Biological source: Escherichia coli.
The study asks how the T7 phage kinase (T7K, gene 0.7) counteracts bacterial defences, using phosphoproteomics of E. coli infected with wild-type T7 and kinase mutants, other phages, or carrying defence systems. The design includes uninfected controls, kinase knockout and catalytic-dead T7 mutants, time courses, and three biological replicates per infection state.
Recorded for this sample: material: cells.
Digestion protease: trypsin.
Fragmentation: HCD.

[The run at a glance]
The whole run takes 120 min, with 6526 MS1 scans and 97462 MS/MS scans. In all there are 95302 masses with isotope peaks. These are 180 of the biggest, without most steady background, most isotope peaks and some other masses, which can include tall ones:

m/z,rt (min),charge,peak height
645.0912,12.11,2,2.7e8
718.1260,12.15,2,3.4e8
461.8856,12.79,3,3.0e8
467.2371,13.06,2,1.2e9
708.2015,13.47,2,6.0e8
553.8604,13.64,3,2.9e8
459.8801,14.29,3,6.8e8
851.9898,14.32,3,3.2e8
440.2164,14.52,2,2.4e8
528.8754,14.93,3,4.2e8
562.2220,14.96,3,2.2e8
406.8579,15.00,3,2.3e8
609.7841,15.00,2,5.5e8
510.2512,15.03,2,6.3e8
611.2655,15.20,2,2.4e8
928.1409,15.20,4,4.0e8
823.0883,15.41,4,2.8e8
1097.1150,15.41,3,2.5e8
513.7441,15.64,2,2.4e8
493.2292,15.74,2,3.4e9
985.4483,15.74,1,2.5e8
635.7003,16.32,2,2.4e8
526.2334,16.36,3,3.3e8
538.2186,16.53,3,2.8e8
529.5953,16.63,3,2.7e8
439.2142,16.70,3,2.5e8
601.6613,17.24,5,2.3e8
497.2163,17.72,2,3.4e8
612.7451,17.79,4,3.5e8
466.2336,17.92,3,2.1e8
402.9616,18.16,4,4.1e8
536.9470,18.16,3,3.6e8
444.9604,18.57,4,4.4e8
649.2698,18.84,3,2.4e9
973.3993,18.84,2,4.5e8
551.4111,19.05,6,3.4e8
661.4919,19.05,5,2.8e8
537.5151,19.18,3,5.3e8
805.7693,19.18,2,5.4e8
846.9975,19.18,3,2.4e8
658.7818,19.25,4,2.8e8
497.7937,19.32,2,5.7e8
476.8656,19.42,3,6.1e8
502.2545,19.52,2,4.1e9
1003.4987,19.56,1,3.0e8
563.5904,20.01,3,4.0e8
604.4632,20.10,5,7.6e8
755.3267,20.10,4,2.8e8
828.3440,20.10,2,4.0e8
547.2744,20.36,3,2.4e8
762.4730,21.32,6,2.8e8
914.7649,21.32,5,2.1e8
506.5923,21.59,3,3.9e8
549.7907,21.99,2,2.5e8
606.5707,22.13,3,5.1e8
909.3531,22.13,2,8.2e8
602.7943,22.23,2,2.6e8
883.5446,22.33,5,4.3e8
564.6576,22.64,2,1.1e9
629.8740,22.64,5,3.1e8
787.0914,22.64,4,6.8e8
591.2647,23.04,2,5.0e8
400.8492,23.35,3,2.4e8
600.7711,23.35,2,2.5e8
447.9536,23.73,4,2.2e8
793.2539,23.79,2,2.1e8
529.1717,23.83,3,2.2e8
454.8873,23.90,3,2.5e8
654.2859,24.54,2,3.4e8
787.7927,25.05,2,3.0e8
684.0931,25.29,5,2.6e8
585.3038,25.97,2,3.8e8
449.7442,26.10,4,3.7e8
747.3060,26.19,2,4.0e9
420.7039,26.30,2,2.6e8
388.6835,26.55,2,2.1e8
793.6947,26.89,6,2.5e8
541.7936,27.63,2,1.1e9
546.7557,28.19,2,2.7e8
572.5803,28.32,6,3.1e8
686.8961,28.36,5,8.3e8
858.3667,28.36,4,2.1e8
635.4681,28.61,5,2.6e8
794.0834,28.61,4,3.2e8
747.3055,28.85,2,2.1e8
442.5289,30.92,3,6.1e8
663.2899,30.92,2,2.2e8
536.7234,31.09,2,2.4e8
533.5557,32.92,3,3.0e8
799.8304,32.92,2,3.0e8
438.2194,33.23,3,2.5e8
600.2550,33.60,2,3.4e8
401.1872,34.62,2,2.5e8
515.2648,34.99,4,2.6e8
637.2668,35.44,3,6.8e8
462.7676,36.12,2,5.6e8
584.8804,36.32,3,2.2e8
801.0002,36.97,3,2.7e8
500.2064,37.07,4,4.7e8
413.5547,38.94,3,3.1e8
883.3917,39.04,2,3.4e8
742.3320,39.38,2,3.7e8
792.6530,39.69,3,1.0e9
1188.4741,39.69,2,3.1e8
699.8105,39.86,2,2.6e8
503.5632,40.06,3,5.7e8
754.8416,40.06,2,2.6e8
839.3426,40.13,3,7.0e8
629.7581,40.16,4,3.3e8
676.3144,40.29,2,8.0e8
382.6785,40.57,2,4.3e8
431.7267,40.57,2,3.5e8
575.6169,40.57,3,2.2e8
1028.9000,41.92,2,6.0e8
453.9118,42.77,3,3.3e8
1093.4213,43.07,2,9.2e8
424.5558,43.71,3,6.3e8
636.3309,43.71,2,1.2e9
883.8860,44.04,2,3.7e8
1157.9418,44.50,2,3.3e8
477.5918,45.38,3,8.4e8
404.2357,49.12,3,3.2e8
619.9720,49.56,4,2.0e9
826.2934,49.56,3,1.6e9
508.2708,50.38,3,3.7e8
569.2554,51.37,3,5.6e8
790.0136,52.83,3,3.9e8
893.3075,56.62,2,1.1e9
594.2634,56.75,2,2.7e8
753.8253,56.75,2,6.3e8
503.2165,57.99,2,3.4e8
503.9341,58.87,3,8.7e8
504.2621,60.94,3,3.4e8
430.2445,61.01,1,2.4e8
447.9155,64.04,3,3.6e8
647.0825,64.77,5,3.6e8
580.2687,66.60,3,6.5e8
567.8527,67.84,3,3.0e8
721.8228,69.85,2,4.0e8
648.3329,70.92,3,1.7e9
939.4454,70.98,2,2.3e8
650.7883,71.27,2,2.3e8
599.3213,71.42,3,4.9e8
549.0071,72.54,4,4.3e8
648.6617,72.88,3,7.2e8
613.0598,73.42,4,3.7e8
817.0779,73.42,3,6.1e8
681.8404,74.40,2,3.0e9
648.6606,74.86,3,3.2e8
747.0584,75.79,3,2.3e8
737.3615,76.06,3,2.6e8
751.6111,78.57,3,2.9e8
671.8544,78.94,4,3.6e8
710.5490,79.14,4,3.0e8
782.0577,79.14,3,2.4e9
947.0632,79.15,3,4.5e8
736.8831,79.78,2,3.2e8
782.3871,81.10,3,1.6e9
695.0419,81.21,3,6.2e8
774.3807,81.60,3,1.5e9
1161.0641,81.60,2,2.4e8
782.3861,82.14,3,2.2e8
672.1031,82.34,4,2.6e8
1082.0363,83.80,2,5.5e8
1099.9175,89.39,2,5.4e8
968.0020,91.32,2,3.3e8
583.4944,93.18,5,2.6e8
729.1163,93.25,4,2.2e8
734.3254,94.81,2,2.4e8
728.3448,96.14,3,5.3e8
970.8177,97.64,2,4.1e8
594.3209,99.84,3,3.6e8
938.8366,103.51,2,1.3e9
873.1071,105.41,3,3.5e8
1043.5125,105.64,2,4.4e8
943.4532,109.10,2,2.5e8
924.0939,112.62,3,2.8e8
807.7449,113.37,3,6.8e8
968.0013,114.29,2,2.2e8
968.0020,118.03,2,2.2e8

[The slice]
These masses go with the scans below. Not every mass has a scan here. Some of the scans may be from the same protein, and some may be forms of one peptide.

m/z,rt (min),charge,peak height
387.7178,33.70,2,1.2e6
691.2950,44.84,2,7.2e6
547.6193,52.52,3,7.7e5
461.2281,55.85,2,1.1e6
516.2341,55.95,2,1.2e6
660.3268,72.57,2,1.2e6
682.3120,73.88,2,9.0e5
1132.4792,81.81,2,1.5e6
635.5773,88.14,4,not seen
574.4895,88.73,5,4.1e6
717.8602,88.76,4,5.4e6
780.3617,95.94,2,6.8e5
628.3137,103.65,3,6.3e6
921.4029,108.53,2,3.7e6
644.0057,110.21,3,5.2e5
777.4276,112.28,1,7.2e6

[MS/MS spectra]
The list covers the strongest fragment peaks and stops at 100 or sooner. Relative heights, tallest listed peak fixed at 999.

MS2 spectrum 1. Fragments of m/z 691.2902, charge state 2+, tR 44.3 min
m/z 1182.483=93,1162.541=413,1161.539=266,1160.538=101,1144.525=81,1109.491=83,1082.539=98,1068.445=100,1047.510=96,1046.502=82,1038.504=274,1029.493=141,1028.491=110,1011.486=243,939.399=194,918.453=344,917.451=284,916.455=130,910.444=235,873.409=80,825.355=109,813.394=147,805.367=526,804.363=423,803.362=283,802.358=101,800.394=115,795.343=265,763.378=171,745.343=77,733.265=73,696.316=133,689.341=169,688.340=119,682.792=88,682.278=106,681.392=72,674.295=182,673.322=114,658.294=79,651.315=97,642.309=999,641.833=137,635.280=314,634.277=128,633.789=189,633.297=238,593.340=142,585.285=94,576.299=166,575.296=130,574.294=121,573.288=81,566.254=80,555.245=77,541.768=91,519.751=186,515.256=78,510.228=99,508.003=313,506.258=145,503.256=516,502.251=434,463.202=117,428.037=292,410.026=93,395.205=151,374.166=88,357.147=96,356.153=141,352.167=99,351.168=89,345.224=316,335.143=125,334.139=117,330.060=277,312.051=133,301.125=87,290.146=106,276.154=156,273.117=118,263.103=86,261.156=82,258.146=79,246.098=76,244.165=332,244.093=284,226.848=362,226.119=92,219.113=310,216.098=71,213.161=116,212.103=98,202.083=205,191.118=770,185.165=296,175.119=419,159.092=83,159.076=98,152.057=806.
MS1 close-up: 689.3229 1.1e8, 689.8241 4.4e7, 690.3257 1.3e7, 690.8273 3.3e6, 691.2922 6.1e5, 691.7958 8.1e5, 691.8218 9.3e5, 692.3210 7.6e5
Interpretation: GAANENEWDGYR (confidence 90%)
Source protein: Nucleoside-specific channel-forming protein Tsx (tsx, P0A928)
Peak assignments: 175.119 -> y(1)+, 939.399 -> y(7)+, 395.205 -> y(3)+, 696.316 -> y(5)+, 825.355 -> y(6)+, 1068.445 -> y(8)+, 510.228 -> y(4)+, 1182.483 -> y(9)+, 159.092 -> immonium W

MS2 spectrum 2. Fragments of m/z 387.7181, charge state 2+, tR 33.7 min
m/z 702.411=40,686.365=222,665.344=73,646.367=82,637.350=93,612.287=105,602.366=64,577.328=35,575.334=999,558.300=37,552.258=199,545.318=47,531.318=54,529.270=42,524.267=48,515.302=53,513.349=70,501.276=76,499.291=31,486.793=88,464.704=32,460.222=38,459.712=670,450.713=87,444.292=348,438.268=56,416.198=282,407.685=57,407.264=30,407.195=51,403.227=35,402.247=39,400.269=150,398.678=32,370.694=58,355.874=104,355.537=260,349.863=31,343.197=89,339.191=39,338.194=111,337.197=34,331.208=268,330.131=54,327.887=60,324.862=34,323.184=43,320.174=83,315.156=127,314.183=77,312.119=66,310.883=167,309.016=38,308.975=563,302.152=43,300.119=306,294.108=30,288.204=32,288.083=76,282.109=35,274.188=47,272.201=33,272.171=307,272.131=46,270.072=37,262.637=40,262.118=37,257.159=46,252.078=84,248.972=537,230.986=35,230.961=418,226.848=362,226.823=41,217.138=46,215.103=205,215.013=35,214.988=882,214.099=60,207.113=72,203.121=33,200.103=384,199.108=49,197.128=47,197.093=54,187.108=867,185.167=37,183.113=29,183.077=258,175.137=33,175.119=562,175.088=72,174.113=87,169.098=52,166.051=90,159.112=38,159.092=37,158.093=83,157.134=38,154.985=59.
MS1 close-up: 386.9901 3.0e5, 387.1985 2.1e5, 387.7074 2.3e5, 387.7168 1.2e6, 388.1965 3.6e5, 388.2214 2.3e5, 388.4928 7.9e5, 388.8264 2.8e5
Interpretation: AQMIGVR (confidence 99%)
Source protein: Nicotinamide-nucleotide amidohydrolase PncC (pncC, P0A6G3)
Peak assignments: 575.334 -> y(5)+, 175.119 -> y(1)+, 200.103 -> b(2)+, 444.292 -> y(4)+, 331.208 -> y(3)+, 183.077 -> b(2)-NH3+, 686.365 -> y(6)-NH3+, 158.093 -> y(1)-NH3+, 314.183 -> y(3)-NH3+, 274.188 -> y(2)+, 257.159 -> y(2)-NH3+, 302.152 -> int(MIG)

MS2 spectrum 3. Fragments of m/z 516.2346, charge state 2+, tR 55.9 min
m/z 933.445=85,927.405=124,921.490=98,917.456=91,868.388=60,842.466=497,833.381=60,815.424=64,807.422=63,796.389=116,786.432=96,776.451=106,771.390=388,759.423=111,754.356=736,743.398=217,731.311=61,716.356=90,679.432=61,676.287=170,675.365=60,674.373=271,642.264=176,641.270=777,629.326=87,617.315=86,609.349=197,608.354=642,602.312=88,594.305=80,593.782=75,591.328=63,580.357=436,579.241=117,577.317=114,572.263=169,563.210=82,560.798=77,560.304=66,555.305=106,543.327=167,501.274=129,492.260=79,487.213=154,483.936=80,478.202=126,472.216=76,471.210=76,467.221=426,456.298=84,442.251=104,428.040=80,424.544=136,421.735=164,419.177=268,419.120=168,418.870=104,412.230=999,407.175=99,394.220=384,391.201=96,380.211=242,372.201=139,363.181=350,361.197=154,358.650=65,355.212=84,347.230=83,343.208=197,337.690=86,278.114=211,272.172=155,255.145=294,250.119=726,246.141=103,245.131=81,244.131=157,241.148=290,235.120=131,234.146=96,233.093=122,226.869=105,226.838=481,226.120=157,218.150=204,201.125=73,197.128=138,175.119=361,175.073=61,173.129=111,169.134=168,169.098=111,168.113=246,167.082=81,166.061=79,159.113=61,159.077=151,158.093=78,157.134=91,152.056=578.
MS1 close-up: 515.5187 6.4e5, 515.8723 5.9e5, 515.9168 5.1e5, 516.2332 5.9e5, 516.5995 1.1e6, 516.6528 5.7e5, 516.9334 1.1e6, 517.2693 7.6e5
Interpretation: NYIYDMGR (confidence 95%)
Source protein: Nucleoside-specific channel-forming protein Tsx (tsx, P0A928)
Peak assignments: 641.270 -> y(5)+, 754.356 -> y(6)+, 250.119 -> a(2)+, 175.119 -> y(1)+, 363.181 -> y(3)+, 278.114 -> b(2)+, 391.201 -> b(3)+, 158.093 -> y(1)-NH3+

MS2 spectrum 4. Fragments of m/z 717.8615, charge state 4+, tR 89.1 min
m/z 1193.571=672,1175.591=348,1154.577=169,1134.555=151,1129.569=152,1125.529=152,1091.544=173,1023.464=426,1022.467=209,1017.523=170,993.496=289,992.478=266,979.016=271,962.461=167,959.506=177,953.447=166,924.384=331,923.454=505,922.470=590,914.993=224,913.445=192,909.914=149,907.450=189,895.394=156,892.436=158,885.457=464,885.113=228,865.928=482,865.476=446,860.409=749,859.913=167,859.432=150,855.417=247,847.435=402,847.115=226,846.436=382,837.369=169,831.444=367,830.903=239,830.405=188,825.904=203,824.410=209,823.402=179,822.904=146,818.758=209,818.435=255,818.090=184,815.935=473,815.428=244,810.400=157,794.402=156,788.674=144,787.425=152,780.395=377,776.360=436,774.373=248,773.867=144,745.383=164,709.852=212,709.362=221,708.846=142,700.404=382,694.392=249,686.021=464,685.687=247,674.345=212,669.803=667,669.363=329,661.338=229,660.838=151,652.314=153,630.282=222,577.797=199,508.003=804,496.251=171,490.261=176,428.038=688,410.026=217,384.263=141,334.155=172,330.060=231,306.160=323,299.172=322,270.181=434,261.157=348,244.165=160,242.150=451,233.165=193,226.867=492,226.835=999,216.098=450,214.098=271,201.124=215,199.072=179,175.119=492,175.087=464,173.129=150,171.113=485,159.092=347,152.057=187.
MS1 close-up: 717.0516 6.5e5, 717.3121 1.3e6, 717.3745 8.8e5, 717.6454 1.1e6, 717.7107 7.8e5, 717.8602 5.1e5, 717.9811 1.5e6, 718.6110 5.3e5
Interpretation: TNNSIASSHILALNYDHWHYSVVAR (confidence 99%)
Source protein: Nucleoside-specific channel-forming protein Tsx (tsx, P0A928)
Peak assignments: 922.470 -> y(15)++, 175.119 -> y(1)+, 865.928 -> y(14)++, 216.098 -> b(2)+, 780.395 -> y(20)+++, 831.444 -> y(7)+, 159.092 -> immonium W, 979.016 -> y(16)++, 694.392 -> y(6)+, 774.373 -> y(12)++ 13C, 830.903 -> y(13)++ 13C, 885.113 -> y(23)+++, 847.115 -> y(22)+++, 577.797 -> y(9)++, 913.445 -> y(15)-H2O++, 830.405 -> y(13)++, 818.090 -> y(21)+++, 199.072 -> b(2)-NH3+, 1017.523 -> y(8)+, 1154.577 -> y(9)+, 895.394 -> b(9)-NH3+, 1134.555 -> y(19)++, 773.867 -> y(12)++

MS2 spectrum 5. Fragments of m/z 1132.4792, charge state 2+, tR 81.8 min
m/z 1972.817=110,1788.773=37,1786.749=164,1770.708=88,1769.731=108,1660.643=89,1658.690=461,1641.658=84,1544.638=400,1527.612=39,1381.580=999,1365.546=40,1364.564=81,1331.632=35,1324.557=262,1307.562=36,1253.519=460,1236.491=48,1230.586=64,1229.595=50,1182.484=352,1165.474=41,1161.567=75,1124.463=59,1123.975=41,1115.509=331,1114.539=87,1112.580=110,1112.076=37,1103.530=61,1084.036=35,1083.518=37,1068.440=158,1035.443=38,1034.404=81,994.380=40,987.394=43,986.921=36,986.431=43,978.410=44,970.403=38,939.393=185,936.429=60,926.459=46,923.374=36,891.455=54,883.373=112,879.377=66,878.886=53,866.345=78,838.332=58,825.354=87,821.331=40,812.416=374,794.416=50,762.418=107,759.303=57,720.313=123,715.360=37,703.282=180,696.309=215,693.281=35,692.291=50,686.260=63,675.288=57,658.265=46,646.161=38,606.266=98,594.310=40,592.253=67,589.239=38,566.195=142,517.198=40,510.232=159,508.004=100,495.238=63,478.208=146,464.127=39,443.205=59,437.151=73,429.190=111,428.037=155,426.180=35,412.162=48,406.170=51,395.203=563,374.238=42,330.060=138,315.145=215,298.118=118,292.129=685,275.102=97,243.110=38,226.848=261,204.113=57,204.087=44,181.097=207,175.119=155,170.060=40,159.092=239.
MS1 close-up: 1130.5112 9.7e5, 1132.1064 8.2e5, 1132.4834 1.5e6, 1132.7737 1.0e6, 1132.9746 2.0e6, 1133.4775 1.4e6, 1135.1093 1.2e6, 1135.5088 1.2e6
Against scan 1, this peptide measures about 882.38 Da heavier. Shared peaks include scan 1's y(1)+, y(3)+, y(4)+, y(5)+, y(6)+, y(7)+, y(8)+ and y(9)+.
Interpretation: YQWQNYGAANENEWDGYR (confidence 99%)
Source protein: Nucleoside-specific channel-forming protein Tsx (tsx, P0A928)
Peak assignments: 1381.580 -> y(12)+, 292.129 -> b(2)+, 395.203 -> y(3)+, 1658.690 -> y(14)+, 1253.519 -> y(10)+, 1544.638 -> y(13)+, 1182.484 -> y(9)+, 1324.557 -> y(11)+, 159.092 -> immonium W, 315.145 -> int(QW), 696.309 -> y(5)+, 939.393 -> y(7)+, 703.282 -> b(5)-NH3+, 1786.749 -> y(15)+, 510.232 -> y(4)+, 1068.440 -> y(8)+, 175.119 -> y(1)+, 478.208 -> b(3)+, 720.313 -> b(5)+, 883.373 -> b(6)+, 429.190 -> int(WQN), 1972.817 -> y(16)+, 1769.731 -> y(15)-NH3+, 606.266 -> b(4)+, 275.102 -> b(2)-NH3+, 825.354 -> y(6)+, 1641.658 -> y(14)-NH3+, 1364.564 -> y(12)-NH3+, 866.345 -> b(6)-NH3+, 592.253 -> int(WQNY), 443.205 -> int(QWQ), 406.170 -> int(QNY), 1236.491 -> y(10)-NH3+, 978.410 -> y(16)-NH3++, 1123.975 -> precursor-NH3++, 821.331 -> y(14)-NH3++, 1527.612 -> y(13)-NH3+, 243.110 -> int(QN), 589.239 -> b(4)-NH3+, 986.921 -> y(16)++, 923.374 -> b(7)-NH3+

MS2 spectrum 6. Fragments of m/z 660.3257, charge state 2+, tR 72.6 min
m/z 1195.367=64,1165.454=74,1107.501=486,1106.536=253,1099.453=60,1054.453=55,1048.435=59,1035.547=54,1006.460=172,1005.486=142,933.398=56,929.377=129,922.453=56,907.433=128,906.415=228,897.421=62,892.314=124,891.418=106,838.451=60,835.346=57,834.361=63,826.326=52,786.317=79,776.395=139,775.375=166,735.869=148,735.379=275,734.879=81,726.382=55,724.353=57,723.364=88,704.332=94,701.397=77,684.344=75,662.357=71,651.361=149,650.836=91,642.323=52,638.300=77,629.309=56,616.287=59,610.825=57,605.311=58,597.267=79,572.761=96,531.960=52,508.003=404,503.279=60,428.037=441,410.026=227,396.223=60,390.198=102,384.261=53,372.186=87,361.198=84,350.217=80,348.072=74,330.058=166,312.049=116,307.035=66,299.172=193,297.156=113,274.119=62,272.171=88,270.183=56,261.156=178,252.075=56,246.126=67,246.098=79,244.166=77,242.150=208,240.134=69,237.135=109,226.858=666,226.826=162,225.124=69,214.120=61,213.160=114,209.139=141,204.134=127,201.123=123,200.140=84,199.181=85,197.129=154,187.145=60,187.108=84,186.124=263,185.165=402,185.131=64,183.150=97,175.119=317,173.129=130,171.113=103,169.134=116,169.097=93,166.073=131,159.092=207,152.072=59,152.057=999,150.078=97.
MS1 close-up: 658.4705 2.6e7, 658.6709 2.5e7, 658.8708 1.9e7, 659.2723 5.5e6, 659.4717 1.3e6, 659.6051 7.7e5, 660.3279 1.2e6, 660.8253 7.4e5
Interpretation: NVTVMAMDSVPR (confidence 90%)
Source protein: NAD(P) transhydrogenase subunit alpha (pntA, P07001)
Peak assignments: 175.119 -> y(1)+, 186.124 -> a(2)+, 1106.536 -> y(10)+, 906.415 -> y(8)+, 775.375 -> y(7)+, 1005.486 -> y(9)+, 297.156 -> b(3)-H2O+, 704.332 -> y(6)+, 272.171 -> y(2)+, 214.120 -> b(2)+, 396.223 -> b(4)-H2O+

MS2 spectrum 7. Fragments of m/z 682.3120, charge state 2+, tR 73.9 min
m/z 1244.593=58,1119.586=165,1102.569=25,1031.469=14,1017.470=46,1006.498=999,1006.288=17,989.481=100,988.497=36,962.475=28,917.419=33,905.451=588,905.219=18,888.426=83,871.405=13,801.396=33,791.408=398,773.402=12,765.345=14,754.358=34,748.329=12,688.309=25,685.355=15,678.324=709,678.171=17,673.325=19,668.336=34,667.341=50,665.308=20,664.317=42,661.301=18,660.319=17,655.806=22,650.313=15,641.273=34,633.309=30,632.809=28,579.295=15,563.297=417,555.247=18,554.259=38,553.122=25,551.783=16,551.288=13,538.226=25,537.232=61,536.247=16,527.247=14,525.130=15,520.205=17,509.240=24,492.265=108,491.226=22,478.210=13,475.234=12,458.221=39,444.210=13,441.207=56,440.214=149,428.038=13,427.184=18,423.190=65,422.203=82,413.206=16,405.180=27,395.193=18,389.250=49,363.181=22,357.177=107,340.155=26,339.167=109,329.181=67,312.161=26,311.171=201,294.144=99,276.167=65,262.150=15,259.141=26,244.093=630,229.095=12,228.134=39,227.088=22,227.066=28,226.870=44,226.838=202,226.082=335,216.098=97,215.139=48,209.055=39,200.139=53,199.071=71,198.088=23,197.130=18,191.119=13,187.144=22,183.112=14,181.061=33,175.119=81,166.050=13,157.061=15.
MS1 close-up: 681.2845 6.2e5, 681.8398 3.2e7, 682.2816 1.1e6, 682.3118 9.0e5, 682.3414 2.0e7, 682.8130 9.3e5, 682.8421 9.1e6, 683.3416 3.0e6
Compared with scan 3, the neutral mass is about 332.15 Da heavier. Recurring here: scan 3's y(1)+, y(3)+, y(5)+ and y(6)+.
Interpretation: FANNYIYDMGR (confidence 70%)
Source protein: Nucleoside-specific channel-forming protein Tsx (tsx, P0A928), if the peptide is right
Peak assignments: 175.119 -> y(1)+, 641.273 -> y(5)+, 754.358 -> y(6)+, 917.419 -> y(7)+, 363.181 -> y(3)+, 1031.469 -> y(8)+, 191.119 -> a(2)+, 478.210 -> y(4)+

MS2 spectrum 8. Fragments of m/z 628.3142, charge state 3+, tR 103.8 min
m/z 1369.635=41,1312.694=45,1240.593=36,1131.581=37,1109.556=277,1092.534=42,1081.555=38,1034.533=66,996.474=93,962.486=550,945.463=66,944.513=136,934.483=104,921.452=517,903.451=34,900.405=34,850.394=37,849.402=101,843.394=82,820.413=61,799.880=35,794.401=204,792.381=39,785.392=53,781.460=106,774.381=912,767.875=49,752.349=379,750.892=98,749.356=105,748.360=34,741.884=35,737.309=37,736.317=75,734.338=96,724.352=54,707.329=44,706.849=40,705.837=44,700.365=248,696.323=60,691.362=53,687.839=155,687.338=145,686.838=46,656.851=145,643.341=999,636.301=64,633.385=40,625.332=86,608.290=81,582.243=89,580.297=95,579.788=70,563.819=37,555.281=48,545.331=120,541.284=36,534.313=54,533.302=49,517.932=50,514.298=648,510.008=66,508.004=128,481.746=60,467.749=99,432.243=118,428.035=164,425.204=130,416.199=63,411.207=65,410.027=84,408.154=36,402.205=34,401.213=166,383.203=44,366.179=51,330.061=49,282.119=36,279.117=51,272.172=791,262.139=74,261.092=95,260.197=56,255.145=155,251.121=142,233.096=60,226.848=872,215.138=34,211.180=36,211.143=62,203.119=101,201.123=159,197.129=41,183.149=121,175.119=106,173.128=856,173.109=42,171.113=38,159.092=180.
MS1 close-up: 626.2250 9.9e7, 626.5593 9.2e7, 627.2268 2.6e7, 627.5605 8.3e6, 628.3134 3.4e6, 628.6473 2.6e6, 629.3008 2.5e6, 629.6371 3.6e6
Interpretation: GIWNHGSPLFMEIEPR (confidence 99%)
Source protein: Nucleoside-specific channel-forming protein Tsx (tsx, P0A928)
Peak assignments: 643.341 -> y(5)+, 774.381 -> y(6)+, 272.172 -> y(2)+, 514.298 -> y(4)+, 962.486 -> b(9)+, 921.452 -> y(7)+, 752.349 -> b(7)+, 1109.556 -> b(10)+, 159.092 -> immonium W, 401.213 -> y(3)+, 255.145 -> y(2)-NH3+, 251.121 -> int(FM-CO), 425.204 -> b(8)++, 183.149 -> int(PL-CO), 175.119 -> y(1)+, 934.483 -> a(9)+, 849.402 -> b(8)+, 734.338 -> b(7)-H2O+, 580.297 -> a(5)+, 261.092 -> int(ME), 625.332 -> y(5)-H2O+, 608.290 -> b(5)+, 1034.533 -> y(8)+, 945.463 -> b(9)-NH3+, 416.199 -> b(8)-H2O++, 211.143 -> int(PL), 233.096 -> int(ME-CO), 481.746 -> b(9)++, 724.352 -> a(7)+, 279.117 -> int(FM), 555.281 -> b(10)++, 383.203 -> y(3)-H2O+, 1092.534 -> b(10)-NH3+, 1369.635 -> b(12)+, 706.849 -> y(12)++, 1081.555 -> a(10)+, 171.113 -> b(2)+, 1131.581 -> y(9)+, 1240.593 -> b(11)+, 282.119 -> int(HGS)

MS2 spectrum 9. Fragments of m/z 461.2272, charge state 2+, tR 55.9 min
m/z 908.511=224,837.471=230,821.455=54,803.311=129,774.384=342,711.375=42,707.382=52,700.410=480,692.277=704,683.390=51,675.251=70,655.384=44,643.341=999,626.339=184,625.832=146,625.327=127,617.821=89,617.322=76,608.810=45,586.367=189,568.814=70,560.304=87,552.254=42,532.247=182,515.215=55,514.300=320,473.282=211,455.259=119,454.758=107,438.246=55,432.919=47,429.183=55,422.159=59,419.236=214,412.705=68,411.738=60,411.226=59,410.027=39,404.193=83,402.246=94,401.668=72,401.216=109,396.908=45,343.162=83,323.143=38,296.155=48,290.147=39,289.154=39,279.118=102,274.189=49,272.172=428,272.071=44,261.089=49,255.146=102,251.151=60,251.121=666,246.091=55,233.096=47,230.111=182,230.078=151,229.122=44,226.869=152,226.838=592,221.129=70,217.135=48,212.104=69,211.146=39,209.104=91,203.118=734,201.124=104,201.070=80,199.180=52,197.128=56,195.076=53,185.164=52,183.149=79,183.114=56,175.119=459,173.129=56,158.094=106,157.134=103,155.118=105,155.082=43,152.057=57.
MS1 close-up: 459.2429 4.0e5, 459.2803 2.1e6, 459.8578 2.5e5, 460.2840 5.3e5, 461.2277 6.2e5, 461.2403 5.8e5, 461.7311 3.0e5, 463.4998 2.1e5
Compared with scan 8, the neutral mass is about 961.48 Da lighter. The peaks in common include scan 8's y(1)+, y(2)+, y(3)+, y(4)+, y(5)+ and y(6)+. Shifted by that mass: that scan's b(11)+ to 279.118 (b(2)+ here).
Interpretation: FMEIEPR (confidence 99%)
Source protein: Nucleoside-specific channel-forming protein Tsx (tsx, P0A928)
Peak assignments: 643.341 -> y(5)+, 251.121 -> a(2)+, 175.119 -> y(1)+, 272.172 -> y(2)+, 774.384 -> y(6)+, 514.300 -> y(4)+, 625.327 -> y(5)-H2O+, 401.216 -> y(3)+, 158.094 -> y(1)-NH3+, 279.118 -> b(2)+, 255.146 -> y(2)-NH3+

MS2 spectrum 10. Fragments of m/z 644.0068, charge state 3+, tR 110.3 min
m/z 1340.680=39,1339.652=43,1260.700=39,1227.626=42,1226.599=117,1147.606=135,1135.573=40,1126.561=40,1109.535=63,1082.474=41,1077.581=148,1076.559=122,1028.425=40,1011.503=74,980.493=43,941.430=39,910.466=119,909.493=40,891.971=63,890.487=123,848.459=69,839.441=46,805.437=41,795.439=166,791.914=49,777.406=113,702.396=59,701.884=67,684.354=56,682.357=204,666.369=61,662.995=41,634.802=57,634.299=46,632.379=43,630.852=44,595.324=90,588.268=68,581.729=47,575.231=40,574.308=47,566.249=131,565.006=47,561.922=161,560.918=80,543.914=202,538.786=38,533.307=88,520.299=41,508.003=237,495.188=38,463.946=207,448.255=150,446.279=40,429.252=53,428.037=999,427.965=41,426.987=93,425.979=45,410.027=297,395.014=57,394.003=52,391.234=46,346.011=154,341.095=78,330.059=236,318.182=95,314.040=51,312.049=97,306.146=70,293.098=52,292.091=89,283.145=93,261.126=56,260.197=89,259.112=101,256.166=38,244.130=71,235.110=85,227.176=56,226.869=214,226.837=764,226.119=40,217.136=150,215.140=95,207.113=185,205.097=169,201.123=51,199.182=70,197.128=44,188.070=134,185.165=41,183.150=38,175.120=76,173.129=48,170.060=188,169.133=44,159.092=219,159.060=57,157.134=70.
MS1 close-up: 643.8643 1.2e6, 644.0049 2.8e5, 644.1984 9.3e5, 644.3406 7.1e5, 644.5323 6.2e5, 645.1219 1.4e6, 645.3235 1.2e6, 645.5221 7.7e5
Interpretation: FSIDKLTNTDLSFGPFK (confidence 99%)
Source protein: Nucleoside-specific channel-forming protein Tsx (tsx, P0A928)
Peak assignments: 682.357 -> y(6)+, 207.113 -> a(2)+, 795.439 -> y(7)+, 448.255 -> y(4)+, 910.466 -> y(8)+, 1226.599 -> y(11)+, 595.324 -> y(5)+, 235.110 -> b(2)+, 1011.503 -> y(9)+, 848.459 -> y(15)++, 891.971 -> y(16)++, 791.914 -> y(14)++, 839.441 -> y(15)-H2O++, 391.234 -> y(3)+, 805.437 -> b(7)+, 1135.573 -> b(10)+
Apparently also in the isolation window: FGIMLTEMHGTQQDTQAAIAWLQEHHVK, charge 5, m/z 644.92; its peaks: 205.097 -> b(2)+, 318.182 -> b(3)+, 520.299 -> y(4)+, 777.406 -> y(6)+, 890.487 -> y(7)+, 1076.559 -> y(8)+, 1147.606 -> y(9)+

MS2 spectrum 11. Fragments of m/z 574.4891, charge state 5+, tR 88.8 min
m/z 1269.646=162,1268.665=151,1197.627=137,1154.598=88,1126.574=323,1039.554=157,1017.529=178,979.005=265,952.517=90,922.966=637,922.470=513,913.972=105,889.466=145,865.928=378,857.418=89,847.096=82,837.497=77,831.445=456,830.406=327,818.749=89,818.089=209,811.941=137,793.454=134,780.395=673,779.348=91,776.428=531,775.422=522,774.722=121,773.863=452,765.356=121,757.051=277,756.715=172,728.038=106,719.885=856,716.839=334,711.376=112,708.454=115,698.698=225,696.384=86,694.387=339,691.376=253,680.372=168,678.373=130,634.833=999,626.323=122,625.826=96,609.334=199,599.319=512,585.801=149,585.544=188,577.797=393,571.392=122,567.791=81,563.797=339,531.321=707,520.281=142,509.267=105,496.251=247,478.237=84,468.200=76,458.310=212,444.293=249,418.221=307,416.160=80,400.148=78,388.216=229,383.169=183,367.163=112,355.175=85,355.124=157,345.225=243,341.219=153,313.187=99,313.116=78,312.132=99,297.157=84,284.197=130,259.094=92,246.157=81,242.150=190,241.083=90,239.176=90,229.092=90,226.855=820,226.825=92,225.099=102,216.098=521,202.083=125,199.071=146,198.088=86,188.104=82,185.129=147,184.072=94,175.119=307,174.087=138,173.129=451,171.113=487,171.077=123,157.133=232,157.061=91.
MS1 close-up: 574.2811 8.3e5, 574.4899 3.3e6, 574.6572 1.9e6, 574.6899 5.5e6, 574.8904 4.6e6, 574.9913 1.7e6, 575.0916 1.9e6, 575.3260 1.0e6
Same neutral mass as scan 4, at another charge and at about the same time. Recurring here: that scan's y(12)++, y(13)++, y(14)++, y(15)++, y(16)++, y(20)+++, y(21)+++ and y(22)+++.
Interpretation: TNNSIASSHILALNYDHWHYSVVAR (confidence 99%)
Source protein: Nucleoside-specific channel-forming protein Tsx (tsx, P0A928)
Peak assignments: 531.321 -> y(5)+, 780.395 -> y(20)+++, 922.966 -> y(15)++ 13C, 216.098 -> b(2)+, 922.470 -> y(15)++, 831.445 -> y(7)+, 773.863 -> y(12)++, 577.797 -> y(9)++, 865.928 -> y(14)++, 694.387 -> y(6)+, 716.839 -> y(11)++, 830.406 -> y(13)++, 175.119 -> y(1)+, 757.051 -> y(19)+++ 13C, 979.005 -> y(16)++, 444.293 -> y(4)+, 345.225 -> y(3)+, 698.698 -> y(17)+++, 818.089 -> y(21)+++, 383.169 -> int(ASSH), 1017.529 -> y(8)+, 756.715 -> y(19)+++, 199.071 -> b(2)-NH3+, 765.356 -> y(12)-NH3++, 509.267 -> y(8)++, 312.132 -> b(3)-H2O+, 857.418 -> y(14)-NH3++, 1154.598 -> y(9)+, 198.088 -> b(2)-H2O+, 478.237 -> y(11)+++, 847.096 -> y(22)+++, 188.104 -> a(2)+, 246.157 -> y(2)+, 416.160 -> int(YDH), 313.116 -> b(3)-NH3+, 400.148 -> b(4)-NH3+
Apparently also in the isolation window: EENPFLGWR, charge 2, m/z 574.28; its peaks: 259.094 -> b(2)+, 418.221 -> y(3)+, 678.373 -> y(5)+, 775.422 -> y(6)+, 889.466 -> y(7)+

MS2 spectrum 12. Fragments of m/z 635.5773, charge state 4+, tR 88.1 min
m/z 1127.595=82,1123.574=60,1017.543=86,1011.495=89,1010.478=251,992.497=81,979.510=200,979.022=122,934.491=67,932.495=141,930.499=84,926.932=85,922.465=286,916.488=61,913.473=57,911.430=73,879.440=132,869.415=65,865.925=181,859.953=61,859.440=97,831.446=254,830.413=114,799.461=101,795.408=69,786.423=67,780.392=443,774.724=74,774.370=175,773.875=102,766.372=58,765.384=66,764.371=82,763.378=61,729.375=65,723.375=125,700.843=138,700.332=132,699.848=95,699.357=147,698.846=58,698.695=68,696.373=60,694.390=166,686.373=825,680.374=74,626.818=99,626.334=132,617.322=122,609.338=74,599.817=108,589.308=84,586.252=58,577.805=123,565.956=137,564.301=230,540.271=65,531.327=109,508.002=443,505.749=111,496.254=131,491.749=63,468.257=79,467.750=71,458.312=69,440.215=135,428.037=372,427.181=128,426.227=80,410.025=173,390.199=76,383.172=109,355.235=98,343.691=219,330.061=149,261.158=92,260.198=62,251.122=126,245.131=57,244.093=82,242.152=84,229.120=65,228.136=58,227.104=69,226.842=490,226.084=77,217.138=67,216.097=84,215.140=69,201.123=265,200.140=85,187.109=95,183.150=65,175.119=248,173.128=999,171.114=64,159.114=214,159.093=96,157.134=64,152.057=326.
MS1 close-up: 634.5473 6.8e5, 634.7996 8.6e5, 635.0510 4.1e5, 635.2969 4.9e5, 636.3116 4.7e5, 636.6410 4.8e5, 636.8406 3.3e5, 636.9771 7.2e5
Compared with scan 11, the neutral mass is about 329.13 Da lighter. The peaks in common include scan 11's y(9)++, y(12)++, y(13)++, y(14)++, y(15)++, y(16)++, y(17)+++ and y(20)+++.
Interpretation: SIASSHILALNYDHWHYSVVAR (confidence 99%)
Source protein: Nucleoside-specific channel-forming protein Tsx (tsx, P0A928)
Peak assignments: 173.128 -> a(2)+, 780.392 -> y(20)+++, 922.465 -> y(15)++, 201.123 -> b(2)+, 831.446 -> y(7)+, 175.119 -> y(1)+, 865.925 -> y(14)++, 774.370 -> y(12)++ 13C, 694.390 -> y(6)+, 577.805 -> y(9)++, 979.022 -> y(16)++, 830.413 -> y(13)++, 531.327 -> y(5)+, 773.875 -> y(12)++, 159.093 -> immonium W, 1017.543 -> y(8)+, 698.695 -> y(17)+++, 765.384 -> b(20)+++, 696.373 -> b(7)+, 913.473 -> y(15)-H2O++

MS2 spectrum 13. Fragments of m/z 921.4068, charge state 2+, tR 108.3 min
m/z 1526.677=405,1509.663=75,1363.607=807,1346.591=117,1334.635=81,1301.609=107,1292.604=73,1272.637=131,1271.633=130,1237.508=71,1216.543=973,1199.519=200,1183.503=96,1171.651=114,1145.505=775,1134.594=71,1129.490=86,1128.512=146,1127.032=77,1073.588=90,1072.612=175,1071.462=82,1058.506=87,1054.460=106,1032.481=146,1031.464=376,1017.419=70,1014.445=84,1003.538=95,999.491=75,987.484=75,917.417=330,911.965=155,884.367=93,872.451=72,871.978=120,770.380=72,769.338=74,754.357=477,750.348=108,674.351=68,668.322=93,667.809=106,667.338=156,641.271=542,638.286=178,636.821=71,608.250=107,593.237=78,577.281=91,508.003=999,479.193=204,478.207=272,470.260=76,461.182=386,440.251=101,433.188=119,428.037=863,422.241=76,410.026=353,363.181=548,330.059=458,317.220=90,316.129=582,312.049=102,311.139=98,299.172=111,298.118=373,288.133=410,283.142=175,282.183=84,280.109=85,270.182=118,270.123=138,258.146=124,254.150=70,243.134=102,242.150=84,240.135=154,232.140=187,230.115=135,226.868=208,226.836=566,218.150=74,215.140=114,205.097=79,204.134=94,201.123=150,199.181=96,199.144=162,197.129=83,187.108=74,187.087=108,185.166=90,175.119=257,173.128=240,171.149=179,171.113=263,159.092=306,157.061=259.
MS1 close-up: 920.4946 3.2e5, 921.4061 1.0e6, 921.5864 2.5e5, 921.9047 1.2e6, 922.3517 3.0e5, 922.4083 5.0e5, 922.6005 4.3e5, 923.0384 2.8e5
Relative to scan 3, the neutral mass is about 810.34 Da heavier. The peaks in common include scan 3's y(1)+, y(3)+, y(5)+ and y(6)+.
Interpretation: EWYFANNYIYDMGR (confidence 99%)
Source protein: Nucleoside-specific channel-forming protein Tsx (tsx, P0A928)
Peak assignments: 1216.543 -> y(10)+, 1363.607 -> y(11)+, 1145.505 -> y(9)+, 316.129 -> b(2)+, 363.181 -> y(3)+, 641.271 -> y(5)+, 754.357 -> y(6)+, 288.133 -> a(2)+, 1526.677 -> y(12)+, 461.182 -> b(3)-H2O+, 1031.464 -> y(8)+, 298.118 -> b(2)-H2O+, 917.417 -> y(7)+, 159.092 -> immonium W, 478.207 -> y(4)+, 175.119 -> y(1)+, 479.193 -> b(3)+, 1199.519 -> y(10)-NH3+, 232.140 -> y(2)+, 283.142 -> int(YF-CO), 1346.591 -> b(10)-H2O+, 608.250 -> b(4)-H2O+, 311.139 -> int(YF), 1014.445 -> y(8)-NH3+, 1509.663 -> y(12)-NH3+

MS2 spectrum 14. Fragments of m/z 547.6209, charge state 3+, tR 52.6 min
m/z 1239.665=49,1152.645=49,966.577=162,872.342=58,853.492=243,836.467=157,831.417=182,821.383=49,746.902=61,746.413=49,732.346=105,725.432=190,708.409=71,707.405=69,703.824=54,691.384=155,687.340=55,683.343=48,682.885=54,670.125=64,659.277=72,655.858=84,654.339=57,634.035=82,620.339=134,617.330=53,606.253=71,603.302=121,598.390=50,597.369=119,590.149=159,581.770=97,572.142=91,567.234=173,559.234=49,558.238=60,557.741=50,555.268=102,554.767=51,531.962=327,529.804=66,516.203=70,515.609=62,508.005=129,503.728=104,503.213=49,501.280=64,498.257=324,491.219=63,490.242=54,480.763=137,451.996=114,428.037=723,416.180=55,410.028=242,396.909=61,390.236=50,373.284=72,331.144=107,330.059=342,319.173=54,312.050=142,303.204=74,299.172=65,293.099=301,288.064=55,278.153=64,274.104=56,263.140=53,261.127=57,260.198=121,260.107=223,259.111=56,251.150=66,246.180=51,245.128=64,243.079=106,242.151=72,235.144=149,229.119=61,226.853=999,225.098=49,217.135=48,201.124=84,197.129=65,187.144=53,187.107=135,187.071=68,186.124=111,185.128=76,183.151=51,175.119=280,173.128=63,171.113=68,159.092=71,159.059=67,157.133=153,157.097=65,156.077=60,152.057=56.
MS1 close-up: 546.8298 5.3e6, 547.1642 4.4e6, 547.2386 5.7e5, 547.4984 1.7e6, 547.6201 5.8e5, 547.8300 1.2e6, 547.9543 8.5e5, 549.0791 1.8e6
Interpretation: no peptide assigned

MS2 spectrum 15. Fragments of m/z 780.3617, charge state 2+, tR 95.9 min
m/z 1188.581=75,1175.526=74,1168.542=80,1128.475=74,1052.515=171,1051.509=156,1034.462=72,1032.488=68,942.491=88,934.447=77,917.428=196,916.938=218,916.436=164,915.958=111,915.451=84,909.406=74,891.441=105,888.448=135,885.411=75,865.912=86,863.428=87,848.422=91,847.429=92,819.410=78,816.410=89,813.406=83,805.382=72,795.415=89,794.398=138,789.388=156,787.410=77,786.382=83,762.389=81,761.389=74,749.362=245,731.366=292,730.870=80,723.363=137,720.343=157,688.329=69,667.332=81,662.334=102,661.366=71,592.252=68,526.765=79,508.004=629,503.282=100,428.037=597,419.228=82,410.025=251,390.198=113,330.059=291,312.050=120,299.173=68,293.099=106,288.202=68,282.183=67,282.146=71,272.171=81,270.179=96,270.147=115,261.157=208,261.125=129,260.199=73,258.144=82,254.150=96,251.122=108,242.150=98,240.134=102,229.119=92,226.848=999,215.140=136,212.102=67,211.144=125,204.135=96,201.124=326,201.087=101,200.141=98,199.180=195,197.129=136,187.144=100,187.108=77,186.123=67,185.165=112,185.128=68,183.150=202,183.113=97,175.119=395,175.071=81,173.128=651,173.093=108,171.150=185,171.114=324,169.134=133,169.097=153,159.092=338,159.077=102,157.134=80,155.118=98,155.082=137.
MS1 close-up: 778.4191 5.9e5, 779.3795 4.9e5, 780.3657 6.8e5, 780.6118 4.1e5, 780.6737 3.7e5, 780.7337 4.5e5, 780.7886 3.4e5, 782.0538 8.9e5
Interpretation: not identified

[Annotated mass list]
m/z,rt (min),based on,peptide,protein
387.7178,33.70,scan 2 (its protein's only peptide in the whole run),AQMIGVR,pncC (rests on one peptide)
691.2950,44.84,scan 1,GAANENEWDGYR,tsx
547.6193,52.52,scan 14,unassigned,-
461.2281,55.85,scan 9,FMEIEPR,tsx
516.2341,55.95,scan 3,NYIYDMGR,tsx
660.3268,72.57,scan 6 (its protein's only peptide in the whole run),NVTVMAMDSVPR,pntA (rests on one peptide)
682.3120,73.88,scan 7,FANNYIYDMGR (uncertain),"tsx, if the peptide is right"
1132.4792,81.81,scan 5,YQWQNYGAANENEWDGYR,tsx
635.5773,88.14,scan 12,SIASSHILALNYDHWHYSVVAR,tsx
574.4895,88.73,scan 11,TNNSIASSHILALNYDHWHYSVVAR,tsx
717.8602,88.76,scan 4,TNNSIASSHILALNYDHWHYSVVAR,tsx
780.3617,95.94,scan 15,unassigned,-
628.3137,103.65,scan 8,GIWNHGSPLFMEIEPR,tsx
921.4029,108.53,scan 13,EWYFANNYIYDMGR,tsx
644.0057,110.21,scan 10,FSIDKLTNTDLSFGPFK,tsx
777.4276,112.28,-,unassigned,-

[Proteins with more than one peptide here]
- Scans 1, 3, 4, 5, 8, 9, 10, 11, 12 and 13: 9 peptides of Nucleoside-specific channel-forming protein Tsx (tsx, P0A928). These scans cover residues 90-136, 169-186 and 232-256 of its 294 residues. Scan 7 may belong here too.